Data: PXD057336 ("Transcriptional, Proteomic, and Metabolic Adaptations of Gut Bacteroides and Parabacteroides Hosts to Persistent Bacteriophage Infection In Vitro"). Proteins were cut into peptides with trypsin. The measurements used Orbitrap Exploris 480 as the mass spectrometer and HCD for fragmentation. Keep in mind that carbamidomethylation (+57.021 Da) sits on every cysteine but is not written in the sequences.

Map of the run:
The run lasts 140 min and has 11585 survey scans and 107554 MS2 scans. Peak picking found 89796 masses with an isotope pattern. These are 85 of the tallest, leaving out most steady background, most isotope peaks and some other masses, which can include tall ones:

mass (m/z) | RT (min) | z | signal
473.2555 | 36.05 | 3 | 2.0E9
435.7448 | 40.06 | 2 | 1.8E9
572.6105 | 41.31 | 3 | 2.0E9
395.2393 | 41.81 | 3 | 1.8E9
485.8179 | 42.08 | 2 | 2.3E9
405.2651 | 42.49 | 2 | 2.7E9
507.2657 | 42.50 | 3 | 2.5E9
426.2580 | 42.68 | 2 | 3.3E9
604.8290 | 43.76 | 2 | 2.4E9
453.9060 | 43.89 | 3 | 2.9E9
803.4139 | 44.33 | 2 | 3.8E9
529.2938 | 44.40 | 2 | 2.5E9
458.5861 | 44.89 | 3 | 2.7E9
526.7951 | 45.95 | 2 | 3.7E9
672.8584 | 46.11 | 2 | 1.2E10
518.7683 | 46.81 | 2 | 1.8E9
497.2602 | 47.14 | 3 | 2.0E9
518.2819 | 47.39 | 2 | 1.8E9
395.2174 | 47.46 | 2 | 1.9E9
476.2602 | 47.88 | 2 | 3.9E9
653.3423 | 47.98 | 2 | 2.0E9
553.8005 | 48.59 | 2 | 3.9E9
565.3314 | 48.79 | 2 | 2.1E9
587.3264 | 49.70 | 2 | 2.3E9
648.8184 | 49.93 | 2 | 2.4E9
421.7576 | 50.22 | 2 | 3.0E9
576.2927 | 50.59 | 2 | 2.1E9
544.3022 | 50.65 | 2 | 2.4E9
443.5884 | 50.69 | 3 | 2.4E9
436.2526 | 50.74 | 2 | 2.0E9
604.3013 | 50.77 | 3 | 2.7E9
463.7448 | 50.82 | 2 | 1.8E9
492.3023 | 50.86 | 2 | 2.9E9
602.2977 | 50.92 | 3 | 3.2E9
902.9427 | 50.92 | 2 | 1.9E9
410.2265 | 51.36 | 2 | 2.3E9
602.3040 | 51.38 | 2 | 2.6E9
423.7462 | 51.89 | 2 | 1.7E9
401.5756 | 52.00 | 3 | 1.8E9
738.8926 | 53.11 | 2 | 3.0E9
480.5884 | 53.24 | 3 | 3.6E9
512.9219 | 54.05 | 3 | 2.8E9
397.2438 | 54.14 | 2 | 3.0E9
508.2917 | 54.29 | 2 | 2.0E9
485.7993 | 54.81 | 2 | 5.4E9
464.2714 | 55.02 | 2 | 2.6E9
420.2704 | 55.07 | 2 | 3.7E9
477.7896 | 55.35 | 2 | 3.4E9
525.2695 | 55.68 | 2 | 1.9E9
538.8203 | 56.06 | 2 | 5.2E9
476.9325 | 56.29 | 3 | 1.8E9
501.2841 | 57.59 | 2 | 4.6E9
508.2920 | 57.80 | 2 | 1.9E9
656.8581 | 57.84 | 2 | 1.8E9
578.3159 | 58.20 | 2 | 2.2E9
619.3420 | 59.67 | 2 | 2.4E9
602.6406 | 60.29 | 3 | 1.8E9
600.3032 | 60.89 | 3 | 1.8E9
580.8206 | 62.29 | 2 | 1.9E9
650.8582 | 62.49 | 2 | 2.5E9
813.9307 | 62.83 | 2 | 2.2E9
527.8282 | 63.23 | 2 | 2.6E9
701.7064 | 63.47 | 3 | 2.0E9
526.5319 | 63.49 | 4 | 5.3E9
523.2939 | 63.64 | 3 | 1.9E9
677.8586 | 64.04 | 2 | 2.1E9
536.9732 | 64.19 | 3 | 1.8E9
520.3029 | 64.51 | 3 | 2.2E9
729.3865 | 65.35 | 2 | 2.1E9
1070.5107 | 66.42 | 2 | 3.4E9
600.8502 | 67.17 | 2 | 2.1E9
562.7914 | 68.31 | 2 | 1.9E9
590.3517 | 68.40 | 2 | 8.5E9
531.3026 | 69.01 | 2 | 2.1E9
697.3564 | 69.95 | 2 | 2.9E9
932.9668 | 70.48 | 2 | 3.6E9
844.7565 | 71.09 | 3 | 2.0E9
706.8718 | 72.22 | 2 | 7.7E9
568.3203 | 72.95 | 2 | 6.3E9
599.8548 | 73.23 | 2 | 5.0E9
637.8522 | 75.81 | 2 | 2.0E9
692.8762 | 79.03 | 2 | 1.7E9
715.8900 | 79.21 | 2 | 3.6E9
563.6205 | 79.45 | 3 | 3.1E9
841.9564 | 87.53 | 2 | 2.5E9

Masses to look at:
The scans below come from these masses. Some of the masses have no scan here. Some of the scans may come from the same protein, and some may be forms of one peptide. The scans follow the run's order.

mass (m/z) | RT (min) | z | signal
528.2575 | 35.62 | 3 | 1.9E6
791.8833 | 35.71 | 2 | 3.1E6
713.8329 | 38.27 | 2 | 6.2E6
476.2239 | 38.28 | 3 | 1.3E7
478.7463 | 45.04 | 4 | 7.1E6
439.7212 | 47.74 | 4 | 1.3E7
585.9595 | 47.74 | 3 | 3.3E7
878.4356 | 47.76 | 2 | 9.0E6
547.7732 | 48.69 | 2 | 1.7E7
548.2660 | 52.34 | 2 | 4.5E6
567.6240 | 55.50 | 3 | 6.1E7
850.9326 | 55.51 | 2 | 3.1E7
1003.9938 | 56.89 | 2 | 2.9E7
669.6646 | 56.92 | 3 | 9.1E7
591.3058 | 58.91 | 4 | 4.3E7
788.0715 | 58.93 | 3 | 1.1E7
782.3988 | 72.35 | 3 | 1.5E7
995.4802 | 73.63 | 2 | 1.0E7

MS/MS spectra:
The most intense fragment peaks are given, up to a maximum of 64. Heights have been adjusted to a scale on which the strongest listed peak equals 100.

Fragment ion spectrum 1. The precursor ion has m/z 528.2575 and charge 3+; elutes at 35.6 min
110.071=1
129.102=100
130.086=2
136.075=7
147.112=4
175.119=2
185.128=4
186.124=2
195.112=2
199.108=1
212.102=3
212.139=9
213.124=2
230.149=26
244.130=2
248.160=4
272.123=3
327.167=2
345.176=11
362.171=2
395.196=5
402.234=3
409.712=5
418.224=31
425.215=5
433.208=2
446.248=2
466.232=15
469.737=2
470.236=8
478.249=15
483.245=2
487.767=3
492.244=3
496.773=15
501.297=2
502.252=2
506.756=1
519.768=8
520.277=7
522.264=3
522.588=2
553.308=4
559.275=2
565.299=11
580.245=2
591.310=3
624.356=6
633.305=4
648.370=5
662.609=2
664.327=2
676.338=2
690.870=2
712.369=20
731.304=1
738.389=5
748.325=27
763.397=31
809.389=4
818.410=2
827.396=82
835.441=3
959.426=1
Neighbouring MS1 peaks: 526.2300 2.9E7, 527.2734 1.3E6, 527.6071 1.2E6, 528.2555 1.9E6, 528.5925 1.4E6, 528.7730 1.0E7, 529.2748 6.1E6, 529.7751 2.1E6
ID: RTPDYDPNAKYSR
Posterior probability: 99%
From: Pseudouridine synthase (DWX27_21615, A0A3E4KPQ3, Bacteroides intestinalis)
Fragment annotation:
110.071=1 <unassigned>
129.102=100 <unassigned>
130.086=2 <unassigned>
136.075=7 <imm Y>
147.112=4 <unassigned>
175.119=2 <y1>
185.128=4 <unassigned>
186.124=2 <unassigned>
195.112=2 <unassigned>
199.108=1 <unassigned>
212.102=3 <unassigned>
212.139=9 <unassigned>
213.124=2 <unassigned>
230.149=26 <unassigned>
244.130=2 <unassigned>
248.160=4 <unassigned>
272.123=3 <unassigned>
327.167=2 <unassigned>
345.176=11 <unassigned>
362.171=2 <unassigned>
395.196=5 <unassigned>
402.234=3 <unassigned>
409.712=5 <y7-17(2+)>
418.224=31 <y7(2+)>
425.215=5 <y3>
433.208=2 <unassigned>
446.248=2 <unassigned>
466.232=15 <unassigned>
469.737=2 <unassigned>
470.236=8 <b4>
478.249=15 <unassigned>
483.245=2 <unassigned>
487.767=3 <unassigned>
492.244=3 <unassigned>
496.773=15 <unassigned>
501.297=2 <unassigned>
502.252=2 <unassigned>
506.756=1 <unassigned>
519.768=8 <unassigned>
520.277=7 <unassigned>
522.264=3 <unassigned>
522.588=2 <p-17(3+)>
553.308=4 <y4>
559.275=2 <unassigned>
565.299=11 <unassigned>
580.245=2 <unassigned>
591.310=3 <unassigned>
624.356=6 <unassigned>
633.305=4 <b5>
648.370=5 <unassigned>
662.609=2 <unassigned>
664.327=2 <unassigned>
676.338=2 <unassigned>
690.870=2 <unassigned>
712.369=20 <unassigned>
731.304=1 <b6-17>
738.389=5 <y6>
748.325=27 <b6>
763.397=31 <unassigned>
809.389=4 <unassigned>
818.410=2 <y7-17>
827.396=82 <unassigned>
835.441=3 <y7>
959.426=1 <b8>
Probable second peptide in the scan: TKDFVAM(ox)TK (2+), giving y1 147.112, b2 230.149, y2 248.160, b3 345.176, y3 395.196, y4 466.232, b4 492.244, y5 565.299, b5 591.310, y6 712.369, b7 809.389, y7 827.396

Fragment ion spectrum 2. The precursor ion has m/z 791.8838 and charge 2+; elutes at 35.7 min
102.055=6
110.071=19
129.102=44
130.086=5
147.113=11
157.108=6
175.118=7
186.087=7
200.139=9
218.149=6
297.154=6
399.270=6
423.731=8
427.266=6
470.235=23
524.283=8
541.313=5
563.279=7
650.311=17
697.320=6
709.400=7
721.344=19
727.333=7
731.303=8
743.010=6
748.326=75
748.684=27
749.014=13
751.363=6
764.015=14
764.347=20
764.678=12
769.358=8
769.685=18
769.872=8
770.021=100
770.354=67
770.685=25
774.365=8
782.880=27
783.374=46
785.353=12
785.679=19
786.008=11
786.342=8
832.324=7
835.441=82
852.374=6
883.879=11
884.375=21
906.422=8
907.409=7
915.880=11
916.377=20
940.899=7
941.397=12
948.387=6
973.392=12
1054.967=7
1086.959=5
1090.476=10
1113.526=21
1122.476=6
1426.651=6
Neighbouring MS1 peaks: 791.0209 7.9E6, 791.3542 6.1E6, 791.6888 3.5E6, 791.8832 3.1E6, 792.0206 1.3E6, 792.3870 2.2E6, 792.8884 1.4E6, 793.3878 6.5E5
The same neutral mass as scan 1, at another charge and at about the same time. Shared peaks include that scan's b4, b6, y1 and y7.
ID: RTPDYDPNAKYSR
Posterior probability: 90%
From: Pseudouridine synthase (DWX27_21615, A0A3E4KPQ3, Bacteroides intestinalis)
Fragment annotation:
102.055=6 <unassigned>
110.071=19 <unassigned>
129.102=44 <unassigned>
130.086=5 <unassigned>
147.113=11 <unassigned>
157.108=6 <y1-18>
175.118=7 <y1>
186.087=7 <unassigned>
200.139=9 <unassigned>
218.149=6 <unassigned>
297.154=6 <unassigned>
399.270=6 <unassigned>
423.731=8 <unassigned>
427.266=6 <unassigned>
470.235=23 <b4>
524.283=8 <unassigned>
541.313=5 <unassigned>
563.279=7 <unassigned>
650.311=17 <unassigned>
697.320=6 <unassigned>
709.400=7 <unassigned>
721.344=19 <unassigned>
727.333=7 <unassigned>
731.303=8 <b6-17>
743.010=6 <unassigned>
748.326=75 <b6>
748.684=27 <unassigned>
749.014=13 <unassigned>
751.363=6 <unassigned>
764.015=14 <unassigned>
764.347=20 <unassigned>
764.678=12 <unassigned>
769.358=8 <unassigned>
769.685=18 <unassigned>
769.872=8 <unassigned>
770.021=100 <unassigned>
770.354=67 <unassigned>
770.685=25 <unassigned>
774.365=8 <unassigned>
782.880=27 <p-18(2+)>
783.374=46 <p-17(2+)>
785.353=12 <unassigned>
785.679=19 <unassigned>
786.008=11 <unassigned>
786.342=8 <unassigned>
832.324=7 <unassigned>
835.441=82 <y7>
852.374=6 <unassigned>
883.879=11 <unassigned>
884.375=21 <unassigned>
906.422=8 <unassigned>
907.409=7 <unassigned>
915.880=11 <unassigned>
916.377=20 <unassigned>
940.899=7 <unassigned>
941.397=12 <unassigned>
948.387=6 <unassigned>
973.392=12 <unassigned>
1054.967=7 <unassigned>
1086.959=5 <unassigned>
1090.476=10 <unassigned>
1113.526=21 <y9>
1122.476=6 <unassigned>
1426.651=6 <y12>

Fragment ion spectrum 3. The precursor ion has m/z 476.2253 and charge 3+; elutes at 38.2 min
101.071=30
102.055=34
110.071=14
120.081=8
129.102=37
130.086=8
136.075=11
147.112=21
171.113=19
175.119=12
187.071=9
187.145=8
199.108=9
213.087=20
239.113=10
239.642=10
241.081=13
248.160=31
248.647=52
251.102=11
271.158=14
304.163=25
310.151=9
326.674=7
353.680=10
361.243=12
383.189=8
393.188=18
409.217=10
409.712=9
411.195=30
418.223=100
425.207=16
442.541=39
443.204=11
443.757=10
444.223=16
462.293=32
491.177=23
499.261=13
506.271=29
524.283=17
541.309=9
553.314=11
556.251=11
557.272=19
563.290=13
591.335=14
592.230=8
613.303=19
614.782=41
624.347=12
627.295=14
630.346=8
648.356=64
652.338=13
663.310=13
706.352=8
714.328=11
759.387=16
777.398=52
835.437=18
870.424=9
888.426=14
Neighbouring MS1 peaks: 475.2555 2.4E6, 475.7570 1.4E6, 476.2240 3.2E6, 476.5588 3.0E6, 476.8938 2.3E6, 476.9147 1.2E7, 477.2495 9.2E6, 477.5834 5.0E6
Compared with scan 1, this peptide measures about 156.10 Da lighter. Recurring here: that scan's y1, y3, y4, y7 and y7(2+). Shifted by that mass: scan 1's b6 to 592.230 (b5 here).
ID: TPDYDPNAKYSR
Posterior probability: 99%
From: Pseudouridine synthase (DWX27_21615, A0A3E4KPQ3, Bacteroides intestinalis)
Fragment annotation:
101.071=30 <unassigned>
102.055=34 <unassigned>
110.071=14 <unassigned>
120.081=8 <unassigned>
129.102=37 <unassigned>
130.086=8 <unassigned>
136.075=11 <imm Y>
147.112=21 <unassigned>
171.113=19 <a2>
175.119=12 <y1>
187.071=9 <unassigned>
187.145=8 <unassigned>
199.108=9 <b2>
213.087=20 <unassigned>
239.113=10 <unassigned>
239.642=10 <unassigned>
241.081=13 <unassigned>
248.160=31 <unassigned>
248.647=52 <unassigned>
251.102=11 <unassigned>
271.158=14 <unassigned>
304.163=25 <y5-17(2+)>
310.151=9 <unassigned>
326.674=7 <unassigned>
353.680=10 <unassigned>
361.243=12 <unassigned>
383.189=8 <unassigned>
393.188=18 <unassigned>
409.217=10 <y7-18(2+)>
409.712=9 <y7-17(2+)>
411.195=30 <unassigned>
418.223=100 <y7(2+)>
425.207=16 <y3>
442.541=39 <y11(3+)>
443.204=11 <unassigned>
443.757=10 <unassigned>
444.223=16 <unassigned>
462.293=32 <unassigned>
491.177=23 <PDYD internal>
499.261=13 <unassigned>
506.271=29 <unassigned>
524.283=17 <unassigned>
541.309=9 <unassigned>
553.314=11 <y4>
556.251=11 <unassigned>
557.272=19 <y9(2+)>
563.290=13 <unassigned>
591.335=14 <unassigned>
592.230=8 <b5>
613.303=19 <unassigned>
614.782=41 <y10(2+)>
624.347=12 <y5>
627.295=14 <unassigned>
630.346=8 <unassigned>
648.356=64 <unassigned>
652.338=13 <unassigned>
663.310=13 <y11(2+)>
706.352=8 <unassigned>
714.328=11 <unassigned>
759.387=16 <unassigned>
777.398=52 <unassigned>
835.437=18 <y7>
870.424=9 <unassigned>
888.426=14 <unassigned>
Probable second peptide in the scan: ATHTIQEGETLTK (3+), giving y1 147.112, y2 248.160, b3 310.151, y3 361.243, y4 462.293, b5 524.283, y5 591.335, y6 648.356, b6 652.338, y7 777.398

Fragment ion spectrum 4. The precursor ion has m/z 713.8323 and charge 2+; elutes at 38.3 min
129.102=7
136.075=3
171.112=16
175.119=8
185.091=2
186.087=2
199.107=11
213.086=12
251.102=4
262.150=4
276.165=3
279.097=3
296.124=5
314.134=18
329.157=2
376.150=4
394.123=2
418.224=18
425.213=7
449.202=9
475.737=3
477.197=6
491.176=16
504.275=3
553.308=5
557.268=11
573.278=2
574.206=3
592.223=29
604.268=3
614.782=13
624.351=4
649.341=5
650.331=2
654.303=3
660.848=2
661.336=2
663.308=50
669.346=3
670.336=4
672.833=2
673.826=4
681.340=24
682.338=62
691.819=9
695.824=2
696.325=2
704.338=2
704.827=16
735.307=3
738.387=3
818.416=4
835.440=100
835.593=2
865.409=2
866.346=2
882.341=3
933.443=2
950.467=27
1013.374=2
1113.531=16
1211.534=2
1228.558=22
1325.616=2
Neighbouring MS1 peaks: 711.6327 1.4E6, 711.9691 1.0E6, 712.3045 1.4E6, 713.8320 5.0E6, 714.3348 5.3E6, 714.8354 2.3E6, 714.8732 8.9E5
The same neutral mass as scan 3, in a different charge state and at about the same time. The peaks in common include scan 3's y3, y4, y5, y7, y7(2+), y9(2+), y10(2+) and y11(2+).
ID: TPDYDPNAKYSR
Posterior probability: 99%
From: Pseudouridine synthase (DWX27_21615, A0A3E4KPQ3, Bacteroides intestinalis)
Fragment annotation:
129.102=7 <unassigned>
136.075=3 <imm Y>
171.112=16 <a2>
175.119=8 <y1>
185.091=2 <PD-28 internal>
186.087=2 <NA internal>
199.107=11 <b2>
213.086=12 <PD internal>
251.102=4 <YS internal>
262.150=4 <y2>
276.165=3 <unassigned>
279.097=3 <DY internal>
296.124=5 <b3-18>
314.134=18 <b3>
329.157=2 <unassigned>
376.150=4 <PDY internal>
394.123=2 <DYD internal>
418.224=18 <y7(2+)>
425.213=7 <y3>
449.202=9 <a4>
475.737=3 <y8(2+)>
477.197=6 <b4>
491.176=16 <PDYD internal>
504.275=3 <unassigned>
553.308=5 <y4>
557.268=11 <y9(2+)>
573.278=2 <unassigned>
574.206=3 <unassigned>
592.223=29 <b5>
604.268=3 <unassigned>
614.782=13 <y10(2+)>
624.351=4 <y5>
649.341=5 <unassigned>
650.331=2 <unassigned>
654.303=3 <y11-18(2+)>
660.848=2 <unassigned>
661.336=2 <unassigned>
663.308=50 <y11(2+)>
669.346=3 <unassigned>
670.336=4 <unassigned>
672.833=2 <unassigned>
673.826=4 <unassigned>
681.340=24 <unassigned>
682.338=62 <unassigned>
691.819=9 <unassigned>
695.824=2 <unassigned>
696.325=2 <unassigned>
704.338=2 <unassigned>
704.827=16 <p-18(2+)>
735.307=3 <unassigned>
738.387=3 <y6>
818.416=4 <y7-17>
835.440=100 <y7>
835.593=2 <unassigned>
865.409=2 <unassigned>
866.346=2 <unassigned>
882.341=3 <unassigned>
933.443=2 <y8-17>
950.467=27 <y8>
1013.374=2 <unassigned>
1113.531=16 <y9>
1211.534=2 <y10-17>
1228.558=22 <y10>
1325.616=2 <y11>

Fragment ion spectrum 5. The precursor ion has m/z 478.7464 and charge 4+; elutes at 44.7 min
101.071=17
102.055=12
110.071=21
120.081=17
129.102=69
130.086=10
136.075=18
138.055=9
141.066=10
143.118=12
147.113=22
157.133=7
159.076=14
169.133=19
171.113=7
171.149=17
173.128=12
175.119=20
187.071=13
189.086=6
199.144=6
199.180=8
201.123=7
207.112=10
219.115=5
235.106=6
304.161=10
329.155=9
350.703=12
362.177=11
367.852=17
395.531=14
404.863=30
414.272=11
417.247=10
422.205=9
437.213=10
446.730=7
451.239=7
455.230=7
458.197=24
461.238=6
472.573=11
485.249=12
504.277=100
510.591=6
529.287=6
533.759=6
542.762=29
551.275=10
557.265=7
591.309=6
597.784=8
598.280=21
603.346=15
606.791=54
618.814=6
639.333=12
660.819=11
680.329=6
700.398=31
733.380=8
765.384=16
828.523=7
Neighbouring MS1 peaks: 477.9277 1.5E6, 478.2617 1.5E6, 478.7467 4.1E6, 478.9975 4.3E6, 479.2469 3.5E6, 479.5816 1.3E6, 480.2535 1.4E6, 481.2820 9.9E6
ID: RGDEVKFHDQPVSIER
Posterior probability: 99%
From: Pseudouridine synthase (DWX27_21615, A0A3E4KPQ3, Bacteroides intestinalis)
Fragment annotation:
101.071=17 <imm Q>
102.055=12 <imm E>
110.071=21 <imm H>
120.081=17 <imm F>
129.102=69 <unassigned>
130.086=10 <unassigned>
136.075=18 <unassigned>
138.055=9 <unassigned>
141.066=10 <unassigned>
143.118=12 <unassigned>
147.113=22 <unassigned>
157.133=7 <unassigned>
159.076=14 <unassigned>
169.133=19 <unassigned>
171.113=7 <unassigned>
171.149=17 <unassigned>
173.128=12 <SI-28 internal>
175.119=20 <y1>
187.071=13 <unassigned>
189.086=6 <unassigned>
199.144=6 <unassigned>
199.180=8 <unassigned>
201.123=7 <SI internal>
207.112=10 <unassigned>
219.115=5 <unassigned>
235.106=6 <unassigned>
304.161=10 <y2>
329.155=9 <b3>
350.703=12 <y6(2+)>
362.177=11 <b9(3+)>
367.852=17 <unassigned>
395.531=14 <unassigned>
404.863=30 <b10(3+)>
414.272=11 <unassigned>
417.247=10 <y3>
422.205=9 <unassigned>
437.213=10 <b11(3+)>
446.730=7 <unassigned>
451.239=7 <unassigned>
455.230=7 <unassigned>
458.197=24 <b4>
461.238=6 <unassigned>
472.573=11 <unassigned>
485.249=12 <b8(2+)>
504.277=100 <y4>
510.591=6 <unassigned>
529.287=6 <unassigned>
533.759=6 <b9-18(2+)>
542.762=29 <b9(2+)>
551.275=10 <unassigned>
557.265=7 <b5>
591.309=6 <unassigned>
597.784=8 <b10-18(2+)>
598.280=21 <b10-17(2+)>
603.346=15 <y5>
606.791=54 <b10(2+)>
618.814=6 <unassigned>
639.333=12 <unassigned>
660.819=11 <unassigned>
680.329=6 <unassigned>
700.398=31 <y6>
733.380=8 <unassigned>
765.384=16 <unassigned>
828.523=7 <unassigned>

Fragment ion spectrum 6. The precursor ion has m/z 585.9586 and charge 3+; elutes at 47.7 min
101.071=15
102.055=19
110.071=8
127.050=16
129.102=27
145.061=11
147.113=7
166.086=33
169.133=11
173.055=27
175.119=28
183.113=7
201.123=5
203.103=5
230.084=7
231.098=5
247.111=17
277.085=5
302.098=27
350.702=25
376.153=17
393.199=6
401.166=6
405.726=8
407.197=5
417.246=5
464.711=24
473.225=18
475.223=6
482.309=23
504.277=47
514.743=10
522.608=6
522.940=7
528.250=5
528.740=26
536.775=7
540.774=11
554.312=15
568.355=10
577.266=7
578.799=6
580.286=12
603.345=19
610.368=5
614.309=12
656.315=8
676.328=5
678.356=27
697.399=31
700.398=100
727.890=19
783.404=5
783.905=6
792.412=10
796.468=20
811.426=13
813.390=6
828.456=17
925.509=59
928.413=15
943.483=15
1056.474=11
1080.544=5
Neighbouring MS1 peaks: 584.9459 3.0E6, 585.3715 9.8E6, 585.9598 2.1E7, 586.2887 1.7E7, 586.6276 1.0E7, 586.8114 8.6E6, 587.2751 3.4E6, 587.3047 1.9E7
Relative to scan 5, this peptide measures about 156.10 Da lighter. Shared peaks include that scan's y1, y3, y4, y5, y6 and y6(2+). Shifted by that mass, divided by the ion's charge: that scan's b3 to 173.055 (b2 here), b4 to 302.098 (b3 here), b5 to 401.166 (b4 here), b8(2+) to 407.197 (b7(2+) here), b9(2+) to 464.711 (b8(2+) here).
ID: GDEVKFHDQPVSIER
Posterior probability: 99%
From: Pseudouridine synthase (DWX27_21615, A0A3E4KPQ3, Bacteroides intestinalis)
Fragment annotation:
101.071=15 <imm Q>
102.055=19 <imm E>
110.071=8 <imm H>
127.050=16 <unassigned>
129.102=27 <unassigned>
145.061=11 <a2>
147.113=7 <unassigned>
166.086=33 <unassigned>
169.133=11 <unassigned>
173.055=27 <b2>
175.119=28 <y1>
183.113=7 <SI-18 internal>
201.123=5 <SI internal>
203.103=5 <unassigned>
230.084=7 <unassigned>
231.098=5 <unassigned>
247.111=17 <unassigned>
277.085=5 <unassigned>
302.098=27 <b3>
350.702=25 <y6(2+)>
376.153=17 <unassigned>
393.199=6 <unassigned>
401.166=6 <b4>
405.726=8 <y7-18(2+)>
407.197=5 <b7(2+)>
417.246=5 <y3>
464.711=24 <b8(2+)>
473.225=18 <unassigned>
475.223=6 <unassigned>
482.309=23 <unassigned>
504.277=47 <y4>
514.743=10 <unassigned>
522.608=6 <unassigned>
522.940=7 <unassigned>
528.250=5 <unassigned>
528.740=26 <b9(2+)>
536.775=7 <unassigned>
540.774=11 <y9(2+)>
554.312=15 <unassigned>
568.355=10 <unassigned>
577.266=7 <b10(2+)>
578.799=6 <unassigned>
580.286=12 <p-17(3+)>
603.345=19 <y5>
610.368=5 <unassigned>
614.309=12 <y10(2+)>
656.315=8 <unassigned>
676.328=5 <b6>
678.356=27 <y11(2+)>
697.399=31 <unassigned>
700.398=100 <y6>
727.890=19 <y12(2+)>
783.404=5 <y13-18(2+)>
783.905=6 <y13-17(2+)>
792.412=10 <y13(2+)>
796.468=20 <unassigned>
811.426=13 <y7-17>
813.390=6 <b7>
828.456=17 <y7>
925.509=59 <unassigned>
928.413=15 <b8>
943.483=15 <y8>
1056.474=11 <b9>
1080.544=5 <y9>
Probable second peptide in the scan: VM(ox)EVSQPPIR (2+), giving b2 247.111, b3 376.153, b4 475.223, y4 482.309, y5 610.368, y6 697.399, y7 796.468, y8 925.509

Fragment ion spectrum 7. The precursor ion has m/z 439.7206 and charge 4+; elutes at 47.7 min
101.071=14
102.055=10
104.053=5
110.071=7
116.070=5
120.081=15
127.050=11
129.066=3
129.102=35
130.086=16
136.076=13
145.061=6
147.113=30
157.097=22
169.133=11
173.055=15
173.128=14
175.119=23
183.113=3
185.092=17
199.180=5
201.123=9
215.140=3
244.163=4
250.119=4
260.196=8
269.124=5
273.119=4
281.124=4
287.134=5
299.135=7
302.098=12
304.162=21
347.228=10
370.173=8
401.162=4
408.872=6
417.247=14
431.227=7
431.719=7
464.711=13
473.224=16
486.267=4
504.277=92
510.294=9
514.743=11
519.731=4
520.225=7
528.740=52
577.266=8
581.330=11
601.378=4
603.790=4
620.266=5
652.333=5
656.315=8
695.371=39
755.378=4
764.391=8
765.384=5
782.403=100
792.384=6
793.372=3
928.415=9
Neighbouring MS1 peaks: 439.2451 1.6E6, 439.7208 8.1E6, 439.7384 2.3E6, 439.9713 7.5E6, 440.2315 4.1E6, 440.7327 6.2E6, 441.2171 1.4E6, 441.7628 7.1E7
The same neutral mass as scan 6, at another charge and at about the same time. Recurring here: that scan's b4, b8, b8(2+), b9(2+), b10(2+), y1, y3 and y4.
ID: GDEVKFHDQPVSIER
Posterior probability: 99%
From: Pseudouridine synthase (DWX27_21615, A0A3E4KPQ3, Bacteroides intestinalis)
Fragment annotation:
101.071=14 <imm Q>
102.055=10 <imm E>
104.053=5 <unassigned>
110.071=7 <imm H>
116.070=5 <unassigned>
120.081=15 <imm F>
127.050=11 <unassigned>
129.066=3 <unassigned>
129.102=35 <unassigned>
130.086=16 <unassigned>
136.076=13 <unassigned>
145.061=6 <a2>
147.113=30 <unassigned>
157.097=22 <unassigned>
169.133=11 <unassigned>
173.055=15 <b2>
173.128=14 <unassigned>
175.119=23 <y1>
183.113=3 <unassigned>
185.092=17 <unassigned>
199.180=5 <unassigned>
201.123=9 <unassigned>
215.140=3 <unassigned>
244.163=4 <unassigned>
250.119=4 <unassigned>
260.196=8 <unassigned>
269.124=5 <unassigned>
273.119=4 <unassigned>
281.124=4 <unassigned>
287.134=5 <y2-17>
299.135=7 <unassigned>
302.098=12 <b3>
304.162=21 <y2>
347.228=10 <unassigned>
370.173=8 <unassigned>
401.162=4 <b4>
408.872=6 <unassigned>
417.247=14 <y3>
431.227=7 <unassigned>
431.719=7 <unassigned>
464.711=13 <b8(2+)>
473.224=16 <unassigned>
486.267=4 <y4-18>
504.277=92 <y4>
510.294=9 <unassigned>
514.743=11 <unassigned>
519.731=4 <b9-18(2+)>
520.225=7 <b9-17(2+)>
528.740=52 <b9(2+)>
577.266=8 <b10(2+)>
581.330=11 <unassigned>
601.378=4 <unassigned>
603.790=4 <unassigned>
620.266=5 <unassigned>
652.333=5 <unassigned>
656.315=8 <unassigned>
695.371=39 <unassigned>
755.378=4 <unassigned>
764.391=8 <unassigned>
765.384=5 <unassigned>
782.403=100 <unassigned>
792.384=6 <unassigned>
793.372=3 <unassigned>
928.415=9 <b8>

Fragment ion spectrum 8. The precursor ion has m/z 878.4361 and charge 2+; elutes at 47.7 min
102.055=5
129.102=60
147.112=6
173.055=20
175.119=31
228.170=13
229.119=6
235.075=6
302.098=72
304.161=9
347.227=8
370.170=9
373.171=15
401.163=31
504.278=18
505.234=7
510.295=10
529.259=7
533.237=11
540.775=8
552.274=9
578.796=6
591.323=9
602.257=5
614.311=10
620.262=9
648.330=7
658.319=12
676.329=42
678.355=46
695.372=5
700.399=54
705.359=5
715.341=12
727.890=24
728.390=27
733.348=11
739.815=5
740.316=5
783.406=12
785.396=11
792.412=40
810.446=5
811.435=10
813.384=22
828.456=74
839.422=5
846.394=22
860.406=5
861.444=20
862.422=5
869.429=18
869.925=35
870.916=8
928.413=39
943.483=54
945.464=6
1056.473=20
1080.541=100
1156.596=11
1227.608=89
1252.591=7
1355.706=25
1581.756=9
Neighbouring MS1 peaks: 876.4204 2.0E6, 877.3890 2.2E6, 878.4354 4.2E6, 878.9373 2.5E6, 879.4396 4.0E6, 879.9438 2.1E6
Same neutral mass as scan 6, at another charge and at about the same time. The peaks in common include scan 6's y7, y8, y9, y9(2+), y10(2+), y11(2+), y12(2+) and y13(2+).
ID: GDEVKFHDQPVSIER
Posterior probability: 99%
From: Pseudouridine synthase (DWX27_21615, A0A3E4KPQ3, Bacteroides intestinalis)
Fragment annotation:
102.055=5 <imm E>
129.102=60 <unassigned>
147.112=6 <unassigned>
173.055=20 <b2>
175.119=31 <y1>
228.170=13 <VK internal>
229.119=6 <EV internal>
235.075=6 <unassigned>
302.098=72 <b3>
304.161=9 <y2>
347.227=8 <unassigned>
370.170=9 <unassigned>
373.171=15 <a4>
401.163=31 <b4>
504.278=18 <y4>
505.234=7 <unassigned>
510.295=10 <unassigned>
529.259=7 <b5>
533.237=11 <unassigned>
540.775=8 <y9(2+)>
552.274=9 <unassigned>
578.796=6 <unassigned>
591.323=9 <unassigned>
602.257=5 <unassigned>
614.311=10 <y10(2+)>
620.262=9 <unassigned>
648.330=7 <a6>
658.319=12 <b6-18>
676.329=42 <b6>
678.355=46 <y11(2+)>
695.372=5 <unassigned>
700.399=54 <y6>
705.359=5 <unassigned>
715.341=12 <unassigned>
727.890=24 <y12(2+)>
728.390=27 <y12(2+) isotope>
733.348=11 <unassigned>
739.815=5 <unassigned>
740.316=5 <unassigned>
783.406=12 <y13-18(2+)>
785.396=11 <a7>
792.412=40 <y13(2+)>
810.446=5 <y7-18>
811.435=10 <y7-17>
813.384=22 <b7>
828.456=74 <y7>
839.422=5 <unassigned>
846.394=22 <unassigned>
860.406=5 <unassigned>
861.444=20 <unassigned>
862.422=5 <unassigned>
869.429=18 <p-18(2+)>
869.925=35 <p-17(2+)>
870.916=8 <unassigned>
928.413=39 <b8>
943.483=54 <y8>
945.464=6 <unassigned>
1056.473=20 <b9>
1080.541=100 <y9>
1156.596=11 <unassigned>
1227.608=89 <y10>
1252.591=7 <b11>
1355.706=25 <y11>
1581.756=9 <b14>

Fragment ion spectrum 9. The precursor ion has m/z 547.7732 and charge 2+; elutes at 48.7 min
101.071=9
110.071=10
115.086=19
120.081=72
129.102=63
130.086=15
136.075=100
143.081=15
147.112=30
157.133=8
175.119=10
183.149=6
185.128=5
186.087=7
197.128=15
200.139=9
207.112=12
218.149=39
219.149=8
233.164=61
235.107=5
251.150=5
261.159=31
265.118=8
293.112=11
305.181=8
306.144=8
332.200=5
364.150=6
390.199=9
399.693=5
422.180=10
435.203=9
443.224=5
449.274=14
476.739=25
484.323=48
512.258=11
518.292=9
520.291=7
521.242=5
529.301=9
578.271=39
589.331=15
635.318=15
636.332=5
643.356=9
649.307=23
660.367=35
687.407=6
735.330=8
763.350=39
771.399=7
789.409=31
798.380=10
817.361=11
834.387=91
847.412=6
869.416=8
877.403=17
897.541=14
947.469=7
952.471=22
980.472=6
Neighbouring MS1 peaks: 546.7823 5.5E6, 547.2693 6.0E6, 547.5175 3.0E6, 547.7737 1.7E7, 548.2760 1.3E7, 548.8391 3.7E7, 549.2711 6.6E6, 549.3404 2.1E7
ID: FLANAGVCSR
Posterior probability: 99%
From: Pseudouridine synthase (DWX27_21615, A0A3E4KPQ3, Bacteroides intestinalis)
Fragment annotation:
101.071=9 <unassigned>
110.071=10 <unassigned>
115.086=19 <unassigned>
120.081=72 <imm F>
129.102=63 <unassigned>
130.086=15 <unassigned>
136.075=100 <unassigned>
143.081=15 <unassigned>
147.112=30 <unassigned>
157.133=8 <unassigned>
175.119=10 <y1>
183.149=6 <unassigned>
185.128=5 <unassigned>
186.087=7 <unassigned>
197.128=15 <unassigned>
200.139=9 <unassigned>
207.112=12 <unassigned>
218.149=39 <unassigned>
219.149=8 <unassigned>
233.164=61 <a2>
235.107=5 <unassigned>
251.150=5 <unassigned>
261.159=31 <b2>
265.118=8 <unassigned>
293.112=11 <unassigned>
305.181=8 <unassigned>
306.144=8 <unassigned>
332.200=5 <b3>
364.150=6 <unassigned>
390.199=9 <unassigned>
399.693=5 <unassigned>
422.180=10 <y3>
435.203=9 <unassigned>
443.224=5 <unassigned>
449.274=14 <unassigned>
476.739=25 <unassigned>
484.323=48 <unassigned>
512.258=11 <unassigned>
518.292=9 <unassigned>
520.291=7 <unassigned>
521.242=5 <unassigned>
529.301=9 <unassigned>
578.271=39 <y5>
589.331=15 <unassigned>
635.318=15 <unassigned>
636.332=5 <unassigned>
643.356=9 <unassigned>
649.307=23 <y6>
660.367=35 <unassigned>
687.407=6 <unassigned>
735.330=8 <unassigned>
763.350=39 <y7>
771.399=7 <unassigned>
789.409=31 <unassigned>
798.380=10 <unassigned>
817.361=11 <y8-17>
834.387=91 <y8>
847.412=6 <unassigned>
869.416=8 <unassigned>
877.403=17 <unassigned>
897.541=14 <unassigned>
947.469=7 <y9>
952.471=22 <unassigned>
980.472=6 <unassigned>

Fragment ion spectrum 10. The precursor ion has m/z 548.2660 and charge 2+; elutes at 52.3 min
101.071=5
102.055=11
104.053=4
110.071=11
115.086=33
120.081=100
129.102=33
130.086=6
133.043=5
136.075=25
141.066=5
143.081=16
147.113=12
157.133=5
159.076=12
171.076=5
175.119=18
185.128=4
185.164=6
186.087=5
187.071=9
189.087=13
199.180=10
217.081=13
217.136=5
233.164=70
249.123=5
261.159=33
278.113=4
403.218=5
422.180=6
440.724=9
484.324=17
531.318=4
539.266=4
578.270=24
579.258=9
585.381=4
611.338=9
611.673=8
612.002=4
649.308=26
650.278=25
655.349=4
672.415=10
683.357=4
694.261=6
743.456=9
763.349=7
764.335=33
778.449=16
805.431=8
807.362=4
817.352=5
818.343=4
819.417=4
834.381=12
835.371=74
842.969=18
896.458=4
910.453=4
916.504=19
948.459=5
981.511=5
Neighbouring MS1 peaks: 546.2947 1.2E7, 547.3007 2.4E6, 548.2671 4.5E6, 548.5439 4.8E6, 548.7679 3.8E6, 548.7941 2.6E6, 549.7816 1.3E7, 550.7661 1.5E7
Compared with scan 9, this peptide measures about 0.99 Da heavier. Shared peaks include that scan's b2, y1, y3, y5 and y6. Shifted by that mass: scan 9's y7 to 764.335, y8 to 835.371, y9 to 948.459.
ID: FLAN(deam)AGVCSR
Posterior probability: 98%
From: Pseudouridine synthase (DWX27_21615, A0A3E4KPQ3, Bacteroides intestinalis)
Fragment annotation:
101.071=5 <unassigned>
102.055=11 <unassigned>
104.053=4 <unassigned>
110.071=11 <unassigned>
115.086=33 <unassigned>
120.081=100 <imm F>
129.102=33 <unassigned>
130.086=6 <unassigned>
133.043=5 <imm C(cam)>
136.075=25 <unassigned>
141.066=5 <unassigned>
143.081=16 <unassigned>
147.113=12 <unassigned>
157.133=5 <LA-28 internal>
159.076=12 <AN(deam)-28 internal>
171.076=5 <unassigned>
175.119=18 <y1>
185.128=4 <LA internal>
185.164=6 <unassigned>
186.087=5 <unassigned>
187.071=9 <AN(deam) internal>
189.087=13 <unassigned>
199.180=10 <unassigned>
217.081=13 <unassigned>
217.136=5 <unassigned>
233.164=70 <a2>
249.123=5 <unassigned>
261.159=33 <b2>
278.113=4 <unassigned>
403.218=5 <unassigned>
422.180=6 <y3>
440.724=9 <unassigned>
484.324=17 <unassigned>
531.318=4 <unassigned>
539.266=4 <unassigned>
578.270=24 <y5>
579.258=9 <unassigned>
585.381=4 <unassigned>
611.338=9 <unassigned>
611.673=8 <unassigned>
612.002=4 <unassigned>
649.308=26 <y6>
650.278=25 <unassigned>
655.349=4 <unassigned>
672.415=10 <unassigned>
683.357=4 <unassigned>
694.261=6 <unassigned>
743.456=9 <unassigned>
763.349=7 <unassigned>
764.335=33 <y7>
778.449=16 <unassigned>
805.431=8 <unassigned>
807.362=4 <unassigned>
817.352=5 <b8-17>
818.343=4 <y8-17>
819.417=4 <unassigned>
834.381=12 <b8>
835.371=74 <y8>
842.969=18 <unassigned>
896.458=4 <unassigned>
910.453=4 <unassigned>
916.504=19 <unassigned>
948.459=5 <y9>
981.511=5 <unassigned>

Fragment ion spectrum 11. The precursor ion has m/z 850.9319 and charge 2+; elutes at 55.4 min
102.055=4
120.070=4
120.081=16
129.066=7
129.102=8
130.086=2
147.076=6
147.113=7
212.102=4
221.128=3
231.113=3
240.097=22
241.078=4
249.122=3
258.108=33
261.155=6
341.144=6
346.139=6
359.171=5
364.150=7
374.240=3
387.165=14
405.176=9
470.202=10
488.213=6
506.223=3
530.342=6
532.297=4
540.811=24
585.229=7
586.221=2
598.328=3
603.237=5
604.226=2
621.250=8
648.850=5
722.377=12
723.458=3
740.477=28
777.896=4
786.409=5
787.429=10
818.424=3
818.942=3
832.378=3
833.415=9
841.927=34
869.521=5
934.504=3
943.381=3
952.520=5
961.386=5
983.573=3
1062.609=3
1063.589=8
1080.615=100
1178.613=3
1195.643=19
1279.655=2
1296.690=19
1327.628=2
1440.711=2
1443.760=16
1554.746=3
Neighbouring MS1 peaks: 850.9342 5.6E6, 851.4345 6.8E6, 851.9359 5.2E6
ID: EQFTDPNEPIRLNK
Posterior probability: 99%
From: Pseudouridine synthase (DWX27_21615, A0A3E4KPQ3, Bacteroides intestinalis)
Fragment annotation:
102.055=4 <a1>
120.070=4 <unassigned>
120.081=16 <imm F>
129.066=7 <unassigned>
129.102=8 <y1-18>
130.086=2 <y1-17>
147.076=6 <unassigned>
147.113=7 <y1>
212.102=4 <PN internal>
221.128=3 <FT-28 internal>
231.113=3 <FT-18 internal>
240.097=22 <b2-18>
241.078=4 <b2-17>
249.122=3 <FT internal>
258.108=33 <b2>
261.155=6 <y2>
341.144=6 <PNE internal>
346.139=6 <FTD-18 internal>
359.171=5 <unassigned>
364.150=7 <FTD internal>
374.240=3 <y3>
387.165=14 <b3-18>
405.176=9 <b3>
470.202=10 <unassigned>
488.213=6 <b4-18>
506.223=3 <b4>
530.342=6 <y4>
532.297=4 <y9-17(2+)>
540.811=24 <y9(2+)>
585.229=7 <unassigned>
586.221=2 <unassigned>
598.328=3 <y10(2+)>
603.237=5 <b5-18>
604.226=2 <b5-17>
621.250=8 <b5>
648.850=5 <y11(2+)>
722.377=12 <y12(2+)>
723.458=3 <y6-17>
740.477=28 <y6>
777.896=4 <unassigned>
786.409=5 <y13(2+)>
787.429=10 <unassigned>
818.424=3 <unassigned>
818.942=3 <unassigned>
832.378=3 <unassigned>
833.415=9 <unassigned>
841.927=34 <p-18(2+)>
869.521=5 <y7>
934.504=3 <unassigned>
943.381=3 <b8-18>
952.520=5 <unassigned>
961.386=5 <b8>
983.573=3 <unassigned>
1062.609=3 <y9-18>
1063.589=8 <y9-17>
1080.615=100 <y9>
1178.613=3 <y10-17>
1195.643=19 <y10>
1279.655=2 <y11-17>
1296.690=19 <y11>
1327.628=2 <b11>
1440.711=2 <b12>
1443.760=16 <y12>
1554.746=3 <b13>

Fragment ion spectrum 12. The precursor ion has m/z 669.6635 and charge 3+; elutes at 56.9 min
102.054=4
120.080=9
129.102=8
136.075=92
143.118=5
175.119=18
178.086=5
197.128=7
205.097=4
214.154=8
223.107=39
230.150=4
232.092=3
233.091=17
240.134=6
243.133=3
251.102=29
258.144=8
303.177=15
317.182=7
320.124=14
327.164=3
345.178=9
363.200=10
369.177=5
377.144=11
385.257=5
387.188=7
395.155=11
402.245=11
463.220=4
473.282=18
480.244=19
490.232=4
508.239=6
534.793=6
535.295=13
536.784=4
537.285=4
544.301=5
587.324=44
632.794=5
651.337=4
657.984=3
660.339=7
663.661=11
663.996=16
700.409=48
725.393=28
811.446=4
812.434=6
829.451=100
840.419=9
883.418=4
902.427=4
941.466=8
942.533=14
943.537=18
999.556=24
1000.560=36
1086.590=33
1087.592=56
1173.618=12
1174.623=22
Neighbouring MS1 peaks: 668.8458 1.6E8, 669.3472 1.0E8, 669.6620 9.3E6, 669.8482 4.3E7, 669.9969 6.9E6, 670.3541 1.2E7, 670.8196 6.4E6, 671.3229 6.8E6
ID: QIEYKEQFTDPNEPIR
Posterior probability: 90%
From: Pseudouridine synthase (DWX27_21615, A0A3E4KPQ3, Bacteroides intestinalis)
Fragment annotation:
102.054=4 <imm E>
120.080=9 <imm F>
129.102=8 <unassigned>
136.075=92 <imm Y>
143.118=5 <unassigned>
175.119=18 <y1>
178.086=5 <unassigned>
197.128=7 <unassigned>
205.097=4 <unassigned>
214.154=8 <a2>
223.107=39 <unassigned>
230.150=4 <unassigned>
232.092=3 <unassigned>
233.091=17 <unassigned>
240.134=6 <unassigned>
243.133=3 <unassigned>
251.102=29 <unassigned>
258.144=8 <unassigned>
303.177=15 <unassigned>
317.182=7 <unassigned>
320.124=14 <unassigned>
327.164=3 <unassigned>
345.178=9 <unassigned>
363.200=10 <y6(2+)>
369.177=5 <unassigned>
377.144=11 <unassigned>
385.257=5 <y3>
387.188=7 <unassigned>
395.155=11 <unassigned>
402.245=11 <unassigned>
463.220=4 <unassigned>
473.282=18 <unassigned>
480.244=19 <unassigned>
490.232=4 <unassigned>
508.239=6 <unassigned>
534.793=6 <unassigned>
535.295=13 <unassigned>
536.784=4 <unassigned>
537.285=4 <unassigned>
544.301=5 <unassigned>
587.324=44 <unassigned>
632.794=5 <b10-18(2+)>
651.337=4 <unassigned>
657.984=3 <unassigned>
660.339=7 <unassigned>
663.661=11 <p-18(3+)>
663.996=16 <p-18(3+) isotope>
700.409=48 <unassigned>
725.393=28 <y6>
811.446=4 <unassigned>
812.434=6 <unassigned>
829.451=100 <unassigned>
840.419=9 <y7>
883.418=4 <y14(2+)>
902.427=4 <b7-17>
941.466=8 <y8>
942.533=14 <unassigned>
943.537=18 <unassigned>
999.556=24 <unassigned>
1000.560=36 <unassigned>
1086.590=33 <unassigned>
1087.592=56 <unassigned>
1173.618=12 <unassigned>
1174.623=22 <unassigned>
Probable second peptide in the scan: YSSGIELNAVQR (2+), giving b2 251.102, y2 303.177, b4 395.155, y3 402.245, y4 473.282, b5 508.239, y5 587.324, y6 700.409, y7 829.451, y8 942.533, y9 999.556, y10 1086.590, y11 1173.618

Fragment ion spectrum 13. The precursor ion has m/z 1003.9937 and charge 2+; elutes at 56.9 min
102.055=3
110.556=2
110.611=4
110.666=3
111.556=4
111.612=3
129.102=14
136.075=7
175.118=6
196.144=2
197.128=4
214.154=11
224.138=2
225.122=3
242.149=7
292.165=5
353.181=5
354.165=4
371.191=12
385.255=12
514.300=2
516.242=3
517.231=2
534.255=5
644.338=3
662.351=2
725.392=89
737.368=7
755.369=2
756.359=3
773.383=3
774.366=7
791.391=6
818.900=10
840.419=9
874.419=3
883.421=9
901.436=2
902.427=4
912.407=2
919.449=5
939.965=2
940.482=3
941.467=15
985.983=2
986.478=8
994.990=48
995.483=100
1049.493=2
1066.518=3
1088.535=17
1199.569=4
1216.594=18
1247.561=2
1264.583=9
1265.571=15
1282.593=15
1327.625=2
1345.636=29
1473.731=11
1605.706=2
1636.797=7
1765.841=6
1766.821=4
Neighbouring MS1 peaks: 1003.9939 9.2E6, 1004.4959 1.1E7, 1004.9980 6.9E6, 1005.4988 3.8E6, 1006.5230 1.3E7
Same neutral mass as scan 12, in a different charge state and at about the same time. Recurring here: that scan's y1, y3, y6, y7, y8 and y14(2+).
ID: QIEYKEQFTDPNEPIR
Posterior probability: 99%
From: Pseudouridine synthase (DWX27_21615, A0A3E4KPQ3, Bacteroides intestinalis)
Fragment annotation:
102.055=3 <imm E>
110.556=2 <unassigned>
110.611=4 <unassigned>
110.666=3 <unassigned>
111.556=4 <unassigned>
111.612=3 <unassigned>
129.102=14 <unassigned>
136.075=7 <imm Y>
175.118=6 <y1>
196.144=2 <unassigned>
197.128=4 <unassigned>
214.154=11 <a2>
224.138=2 <b2-18>
225.122=3 <b2-17>
242.149=7 <b2>
292.165=5 <YK internal>
353.181=5 <b3-18>
354.165=4 <b3-17>
371.191=12 <b3>
385.255=12 <y3>
514.300=2 <y4>
516.242=3 <b4-18>
517.231=2 <b4-17>
534.255=5 <b4>
644.338=3 <b5-18>
662.351=2 <b5>
725.392=89 <y6>
737.368=7 <y12(2+)>
755.369=2 <unassigned>
756.359=3 <unassigned>
773.383=3 <b6-18>
774.366=7 <b6-17>
791.391=6 <b6>
818.900=10 <y13(2+)>
840.419=9 <y7>
874.419=3 <y14-18(2+)>
883.421=9 <y14(2+)>
901.436=2 <b7-18>
902.427=4 <b7-17>
912.407=2 <unassigned>
919.449=5 <b7>
939.965=2 <y15(2+)>
940.482=3 <unassigned>
941.467=15 <y8>
985.983=2 <unassigned>
986.478=8 <unassigned>
994.990=48 <p-18(2+)>
995.483=100 <p-17(2+)>
1049.493=2 <b8-17>
1066.518=3 <b8>
1088.535=17 <y9>
1199.569=4 <y10-17>
1216.594=18 <y10>
1247.561=2 <unassigned>
1264.583=9 <b10-18>
1265.571=15 <b10-17>
1282.593=15 <b10>
1327.625=2 <y11-18>
1345.636=29 <y11>
1473.731=11 <y12>
1605.706=2 <b13-17>
1636.797=7 <y13>
1765.841=6 <y14>
1766.821=4 <unassigned>

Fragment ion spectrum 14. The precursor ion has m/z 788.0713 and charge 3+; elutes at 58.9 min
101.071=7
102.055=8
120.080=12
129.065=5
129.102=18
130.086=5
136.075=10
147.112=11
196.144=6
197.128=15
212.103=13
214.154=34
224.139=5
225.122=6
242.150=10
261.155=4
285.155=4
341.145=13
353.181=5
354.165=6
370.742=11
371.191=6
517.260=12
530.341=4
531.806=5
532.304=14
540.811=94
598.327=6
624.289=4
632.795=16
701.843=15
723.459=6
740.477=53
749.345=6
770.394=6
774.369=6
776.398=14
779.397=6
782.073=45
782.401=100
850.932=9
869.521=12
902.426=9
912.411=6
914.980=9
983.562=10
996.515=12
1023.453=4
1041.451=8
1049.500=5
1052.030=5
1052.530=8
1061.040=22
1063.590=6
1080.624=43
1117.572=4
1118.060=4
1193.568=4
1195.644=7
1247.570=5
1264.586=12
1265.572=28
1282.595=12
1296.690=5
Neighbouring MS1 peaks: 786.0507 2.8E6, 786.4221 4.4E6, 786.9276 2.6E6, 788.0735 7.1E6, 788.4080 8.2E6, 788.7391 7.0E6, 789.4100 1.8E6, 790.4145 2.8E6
Compared with scan 13, the neutral mass is about 355.22 Da heavier. Recurring here: scan 13's b2, b3 and b10. Moved by the same mass: that scan's y1 to 530.341 (y4 here), y3 to 740.477 (y6 here), y4 to 869.521 (y7 here), y6 to 1080.624 (y9 here), y7 to 1195.644 (y10 here).
ID: QIEYKEQFTDPNEPIRLNK
Posterior probability: 99%
From: Pseudouridine synthase (DWX27_21615, A0A3E4KPQ3, Bacteroides intestinalis)
Fragment annotation:
101.071=7 <a1>
102.055=8 <imm E>
120.080=12 <imm F>
129.065=5 <unassigned>
129.102=18 <y1-18>
130.086=5 <y1-17>
136.075=10 <imm Y>
147.112=11 <y1>
196.144=6 <unassigned>
197.128=15 <unassigned>
212.103=13 <PN internal>
214.154=34 <a2>
224.139=5 <b2-18>
225.122=6 <b2-17>
242.150=10 <b2>
261.155=4 <y2>
285.155=4 <unassigned>
341.145=13 <PNE internal>
353.181=5 <b3-18>
354.165=6 <b3-17>
370.742=11 <y6(2+)>
371.191=6 <b3>
517.260=12 <unassigned>
530.341=4 <y4>
531.806=5 <y9-18(2+)>
532.304=14 <unassigned>
540.811=94 <y9(2+)>
598.327=6 <y10(2+)>
624.289=4 <unassigned>
632.795=16 <b10-18(2+)>
701.843=15 <unassigned>
723.459=6 <unassigned>
740.477=53 <y6>
749.345=6 <unassigned>
770.394=6 <unassigned>
774.369=6 <b6-17>
776.398=14 <unassigned>
779.397=6 <unassigned>
782.073=45 <p-18(3+)>
782.401=100 <p-17(3+)>
850.932=9 <y14(2+)>
869.521=12 <y7>
902.426=9 <b7-17>
912.411=6 <unassigned>
914.980=9 <y15(2+)>
983.562=10 <y8>
996.515=12 <y16(2+)>
1023.453=4 <unassigned>
1041.451=8 <unassigned>
1049.500=5 <b8-17>
1052.030=5 <y17-18(2+)>
1052.530=8 <y17-17(2+)>
1061.040=22 <y17(2+)>
1063.590=6 <y9-17>
1080.624=43 <y9>
1117.572=4 <y18(2+)>
1118.060=4 <unassigned>
1193.568=4 <unassigned>
1195.644=7 <y10>
1247.570=5 <unassigned>
1264.586=12 <b10-18>
1265.572=28 <b10-17>
1282.595=12 <b10>
1296.690=5 <y11>

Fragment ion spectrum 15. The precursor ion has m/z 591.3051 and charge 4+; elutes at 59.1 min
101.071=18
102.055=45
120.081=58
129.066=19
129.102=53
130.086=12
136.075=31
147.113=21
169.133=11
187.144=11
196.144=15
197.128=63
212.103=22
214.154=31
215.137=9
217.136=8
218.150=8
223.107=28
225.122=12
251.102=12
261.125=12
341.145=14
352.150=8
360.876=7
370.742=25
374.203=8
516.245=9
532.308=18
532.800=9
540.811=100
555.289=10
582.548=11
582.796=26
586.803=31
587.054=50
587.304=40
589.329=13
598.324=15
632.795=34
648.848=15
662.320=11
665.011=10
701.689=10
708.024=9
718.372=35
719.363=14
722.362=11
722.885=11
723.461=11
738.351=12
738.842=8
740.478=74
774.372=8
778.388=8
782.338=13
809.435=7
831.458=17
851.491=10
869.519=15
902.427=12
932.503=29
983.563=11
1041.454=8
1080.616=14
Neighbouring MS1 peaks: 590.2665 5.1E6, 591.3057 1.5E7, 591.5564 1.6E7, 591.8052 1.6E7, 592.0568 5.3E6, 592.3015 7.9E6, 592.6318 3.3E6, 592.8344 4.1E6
The same neutral mass as scan 14, at another charge and at about the same time. Shared peaks include that scan's y1, y6, y6(2+), y7, y8, y9, y9(2+) and y10(2+).
ID: QIEYKEQFTDPNEPIRLNK
Posterior probability: 90%
From: Pseudouridine synthase (DWX27_21615, A0A3E4KPQ3, Bacteroides intestinalis)
Fragment annotation:
101.071=18 <a1>
102.055=45 <imm E>
120.081=58 <imm F>
129.066=19 <unassigned>
129.102=53 <y1-18>
130.086=12 <y1-17>
136.075=31 <imm Y>
147.113=21 <y1>
169.133=11 <unassigned>
187.144=11 <unassigned>
196.144=15 <unassigned>
197.128=63 <unassigned>
212.103=22 <PN internal>
214.154=31 <a2>
215.137=9 <unassigned>
217.136=8 <unassigned>
218.150=8 <unassigned>
223.107=28 <unassigned>
225.122=12 <b2-17>
251.102=12 <unassigned>
261.125=12 <unassigned>
341.145=14 <PNE internal>
352.150=8 <unassigned>
360.876=7 <y9(3+)>
370.742=25 <y6(2+)>
374.203=8 <unassigned>
516.245=9 <b4-18>
532.308=18 <unassigned>
532.800=9 <unassigned>
540.811=100 <y9(2+)>
555.289=10 <unassigned>
582.548=11 <unassigned>
582.796=26 <unassigned>
586.803=31 <p-18(4+)>
587.054=50 <p-17(4+)>
587.304=40 <p-17(4+) isotope>
589.329=13 <unassigned>
598.324=15 <y10(2+)>
632.795=34 <b10-18(2+)>
648.848=15 <y11(2+)>
662.320=11 <unassigned>
665.011=10 <unassigned>
701.689=10 <unassigned>
708.024=9 <unassigned>
718.372=35 <unassigned>
719.363=14 <unassigned>
722.362=11 <unassigned>
722.885=11 <unassigned>
723.461=11 <unassigned>
738.351=12 <unassigned>
738.842=8 <unassigned>
740.478=74 <y6>
774.372=8 <b6-17>
778.388=8 <unassigned>
782.338=13 <unassigned>
809.435=7 <unassigned>
831.458=17 <unassigned>
851.491=10 <unassigned>
869.519=15 <y7>
902.427=12 <b7-17>
932.503=29 <unassigned>
983.563=11 <y8>
1041.454=8 <unassigned>
1080.616=14 <y9>
Probable second peptide in the scan: SYTIETIAER (2+), giving b2 251.102, b3 352.150, y5 589.329, y6 718.372, y7 831.458, y8 932.503

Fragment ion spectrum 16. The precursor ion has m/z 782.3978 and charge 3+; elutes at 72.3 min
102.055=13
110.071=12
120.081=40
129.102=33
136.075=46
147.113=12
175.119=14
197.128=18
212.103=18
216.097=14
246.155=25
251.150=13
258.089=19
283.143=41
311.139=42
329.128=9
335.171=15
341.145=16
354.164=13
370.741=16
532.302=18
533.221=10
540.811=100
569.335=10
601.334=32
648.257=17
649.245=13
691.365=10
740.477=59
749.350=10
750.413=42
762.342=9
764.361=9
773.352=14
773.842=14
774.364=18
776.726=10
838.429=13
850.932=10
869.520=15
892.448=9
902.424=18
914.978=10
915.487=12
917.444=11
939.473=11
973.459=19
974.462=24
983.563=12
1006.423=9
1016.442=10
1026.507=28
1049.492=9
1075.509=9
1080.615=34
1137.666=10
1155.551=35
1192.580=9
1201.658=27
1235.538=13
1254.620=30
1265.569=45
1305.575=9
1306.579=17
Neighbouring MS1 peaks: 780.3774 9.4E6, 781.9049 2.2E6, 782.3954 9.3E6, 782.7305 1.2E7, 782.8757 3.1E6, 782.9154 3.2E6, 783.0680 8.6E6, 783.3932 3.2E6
Relative to scan 15, the neutral mass is about 17.02 Da lighter. The peaks in common include that scan's y1, y6, y6(2+), y7, y8, y9 and y9(2+).
ID: (pyro)-QIEYKEQFTDPNEPIRLNK
Posterior probability: 99%
From: Pseudouridine synthase (DWX27_21615, A0A3E4KPQ3, Bacteroides intestinalis)
Fragment annotation:
102.055=13 <imm E>
110.071=12 <unassigned>
120.081=40 <imm F>
129.102=33 <y1-18>
136.075=46 <imm Y>
147.113=12 <y1>
175.119=14 <unassigned>
197.128=18 <a2>
212.103=18 <unassigned>
216.097=14 <unassigned>
246.155=25 <unassigned>
251.150=13 <unassigned>
258.089=19 <unassigned>
283.143=41 <unassigned>
311.139=42 <unassigned>
329.128=9 <unassigned>
335.171=15 <unassigned>
341.145=16 <PNE internal>
354.164=13 <b3>
370.741=16 <y6(2+)>
532.302=18 <y9-17(2+)>
533.221=10 <unassigned>
540.811=100 <y9(2+)>
569.335=10 <unassigned>
601.334=32 <unassigned>
648.257=17 <unassigned>
649.245=13 <unassigned>
691.365=10 <unassigned>
740.477=59 <y6>
749.350=10 <unassigned>
750.413=42 <unassigned>
762.342=9 <unassigned>
764.361=9 <unassigned>
773.352=14 <unassigned>
773.842=14 <unassigned>
774.364=18 <b6>
776.726=10 <p-17(3+)>
838.429=13 <unassigned>
850.932=10 <y14(2+)>
869.520=15 <y7>
892.448=9 <unassigned>
902.424=18 <b7>
914.978=10 <y15(2+)>
915.487=12 <y15(2+) isotope>
917.444=11 <unassigned>
939.473=11 <unassigned>
973.459=19 <unassigned>
974.462=24 <unassigned>
983.563=12 <y8>
1006.423=9 <unassigned>
1016.442=10 <unassigned>
1026.507=28 <unassigned>
1049.492=9 <b8>
1075.509=9 <unassigned>
1080.615=34 <y9>
1137.666=10 <unassigned>
1155.551=35 <unassigned>
1192.580=9 <unassigned>
1201.658=27 <unassigned>
1235.538=13 <unassigned>
1254.620=30 <unassigned>
1265.569=45 <b10>
1305.575=9 <unassigned>
1306.579=17 <unassigned>
Probable second peptide in the scan: YFVESTFTTADGVK (2+), giving b2 311.139, y7 691.365, y8 838.429, y9 939.473, y10 1026.507, y11 1155.551, y12 1254.620

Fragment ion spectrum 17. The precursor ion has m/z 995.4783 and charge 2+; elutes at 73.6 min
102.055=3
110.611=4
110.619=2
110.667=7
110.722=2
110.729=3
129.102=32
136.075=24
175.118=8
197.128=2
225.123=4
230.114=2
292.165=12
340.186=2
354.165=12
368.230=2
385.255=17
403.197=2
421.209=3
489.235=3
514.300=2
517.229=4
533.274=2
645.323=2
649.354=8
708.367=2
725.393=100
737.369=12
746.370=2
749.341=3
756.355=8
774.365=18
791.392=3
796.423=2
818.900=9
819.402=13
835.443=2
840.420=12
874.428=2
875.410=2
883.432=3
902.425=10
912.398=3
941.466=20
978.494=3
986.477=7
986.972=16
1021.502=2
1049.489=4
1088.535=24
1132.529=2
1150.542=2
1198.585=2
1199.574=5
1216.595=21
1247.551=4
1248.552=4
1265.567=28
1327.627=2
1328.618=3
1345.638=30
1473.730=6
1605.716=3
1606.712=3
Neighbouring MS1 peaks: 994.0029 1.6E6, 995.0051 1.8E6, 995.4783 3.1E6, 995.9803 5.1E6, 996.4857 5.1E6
Relative to scan 12, this peptide measures about 17.03 Da lighter. Recurring here: that scan's y1, y3, y6, y7 and y8.
ID: (pyro)-QIEYKEQFTDPNEPIR
Posterior probability: 99%
From: Pseudouridine synthase (DWX27_21615, A0A3E4KPQ3, Bacteroides intestinalis)
Fragment annotation:
102.055=3 <imm E>
110.611=4 <unassigned>
110.619=2 <unassigned>
110.667=7 <unassigned>
110.722=2 <unassigned>
110.729=3 <unassigned>
129.102=32 <unassigned>
136.075=24 <imm Y>
175.118=8 <y1>
197.128=2 <a2>
225.123=4 <b2>
230.114=2 <unassigned>
292.165=12 <YK internal>
340.186=2 <EPI internal>
354.165=12 <b3>
368.230=2 <y3-17>
385.255=17 <y3>
403.197=2 <EYK-18 internal>
421.209=3 <EYK internal>
489.235=3 <a4>
514.300=2 <y4>
517.229=4 <b4>
533.274=2 <KEQF internal>
645.323=2 <b5>
649.354=8 <unassigned>
708.367=2 <y6-17>
725.393=100 <y6>
737.369=12 <y12(2+)>
746.370=2 <a6>
749.341=3 <unassigned>
756.355=8 <b6-18>
774.365=18 <b6>
791.392=3 <unassigned>
796.423=2 <unassigned>
818.900=9 <y13(2+)>
819.402=13 <y13(2+) isotope>
835.443=2 <unassigned>
840.420=12 <y7>
874.428=2 <a7>
875.410=2 <unassigned>
883.432=3 <unassigned>
902.425=10 <b7>
912.398=3 <unassigned>
941.466=20 <y8>
978.494=3 <unassigned>
986.477=7 <p-18(2+)>
986.972=16 <p-17(2+)>
1021.502=2 <a8>
1049.489=4 <b8>
1088.535=24 <y9>
1132.529=2 <b9-18>
1150.542=2 <b9>
1198.585=2 <y10-18>
1199.574=5 <y10-17>
1216.595=21 <y10>
1247.551=4 <b10-18>
1248.552=4 <b10-18 isotope>
1265.567=28 <b10>
1327.627=2 <y11-18>
1328.618=3 <y11-17>
1345.638=30 <y11>
1473.730=6 <y12>
1605.716=3 <b13>
1606.712=3 <b13 isotope>

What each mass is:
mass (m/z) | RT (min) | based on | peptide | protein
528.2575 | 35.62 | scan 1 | RTPDYDPNAKYSR | Pseudouridine synthase (A0A3E4KPQ3)
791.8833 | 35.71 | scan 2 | RTPDYDPNAKYSR | Pseudouridine synthase (A0A3E4KPQ3)
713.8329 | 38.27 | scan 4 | TPDYDPNAKYSR | Pseudouridine synthase (A0A3E4KPQ3)
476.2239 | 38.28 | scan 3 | TPDYDPNAKYSR | Pseudouridine synthase (A0A3E4KPQ3)
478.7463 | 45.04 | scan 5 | RGDEVKFHDQPVSIER | Pseudouridine synthase (A0A3E4KPQ3)
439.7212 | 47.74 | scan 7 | GDEVKFHDQPVSIER | Pseudouridine synthase (A0A3E4KPQ3)
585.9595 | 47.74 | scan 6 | GDEVKFHDQPVSIER | Pseudouridine synthase (A0A3E4KPQ3)
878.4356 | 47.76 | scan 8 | GDEVKFHDQPVSIER | Pseudouridine synthase (A0A3E4KPQ3)
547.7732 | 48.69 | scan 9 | FLANAGVCSR | Pseudouridine synthase (A0A3E4KPQ3)
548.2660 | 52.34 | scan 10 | FLAN(deam)AGVCSR | Pseudouridine synthase (A0A3E4KPQ3)
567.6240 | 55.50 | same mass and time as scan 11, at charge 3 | EQFTDPNEPIRLNK | Pseudouridine synthase (A0A3E4KPQ3)
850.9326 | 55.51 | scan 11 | EQFTDPNEPIRLNK | Pseudouridine synthase (A0A3E4KPQ3)
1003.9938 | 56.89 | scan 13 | QIEYKEQFTDPNEPIR | Pseudouridine synthase (A0A3E4KPQ3)
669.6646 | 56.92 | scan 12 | QIEYKEQFTDPNEPIR | Pseudouridine synthase (A0A3E4KPQ3)
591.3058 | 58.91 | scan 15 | QIEYKEQFTDPNEPIRLNK | Pseudouridine synthase (A0A3E4KPQ3)
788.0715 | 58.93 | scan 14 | QIEYKEQFTDPNEPIRLNK | Pseudouridine synthase (A0A3E4KPQ3)
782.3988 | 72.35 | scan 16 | (pyro)-QIEYKEQFTDPNEPIRLNK | Pseudouridine synthase (A0A3E4KPQ3)
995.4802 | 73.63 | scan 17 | (pyro)-QIEYKEQFTDPNEPIR | Pseudouridine synthase (A0A3E4KPQ3)

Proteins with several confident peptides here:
- Scans 1, 2, 3, 4, 5, 6, 7, 8, 9, 10, 11, 12, 13, 14, 15, 16 and 17: 8 peptides of Pseudouridine synthase (DWX27_21615, A0A3E4KPQ3, Bacteroides intestinalis). These scans cover residues 220-232, 235-263 and 291-306 of its 484 residues.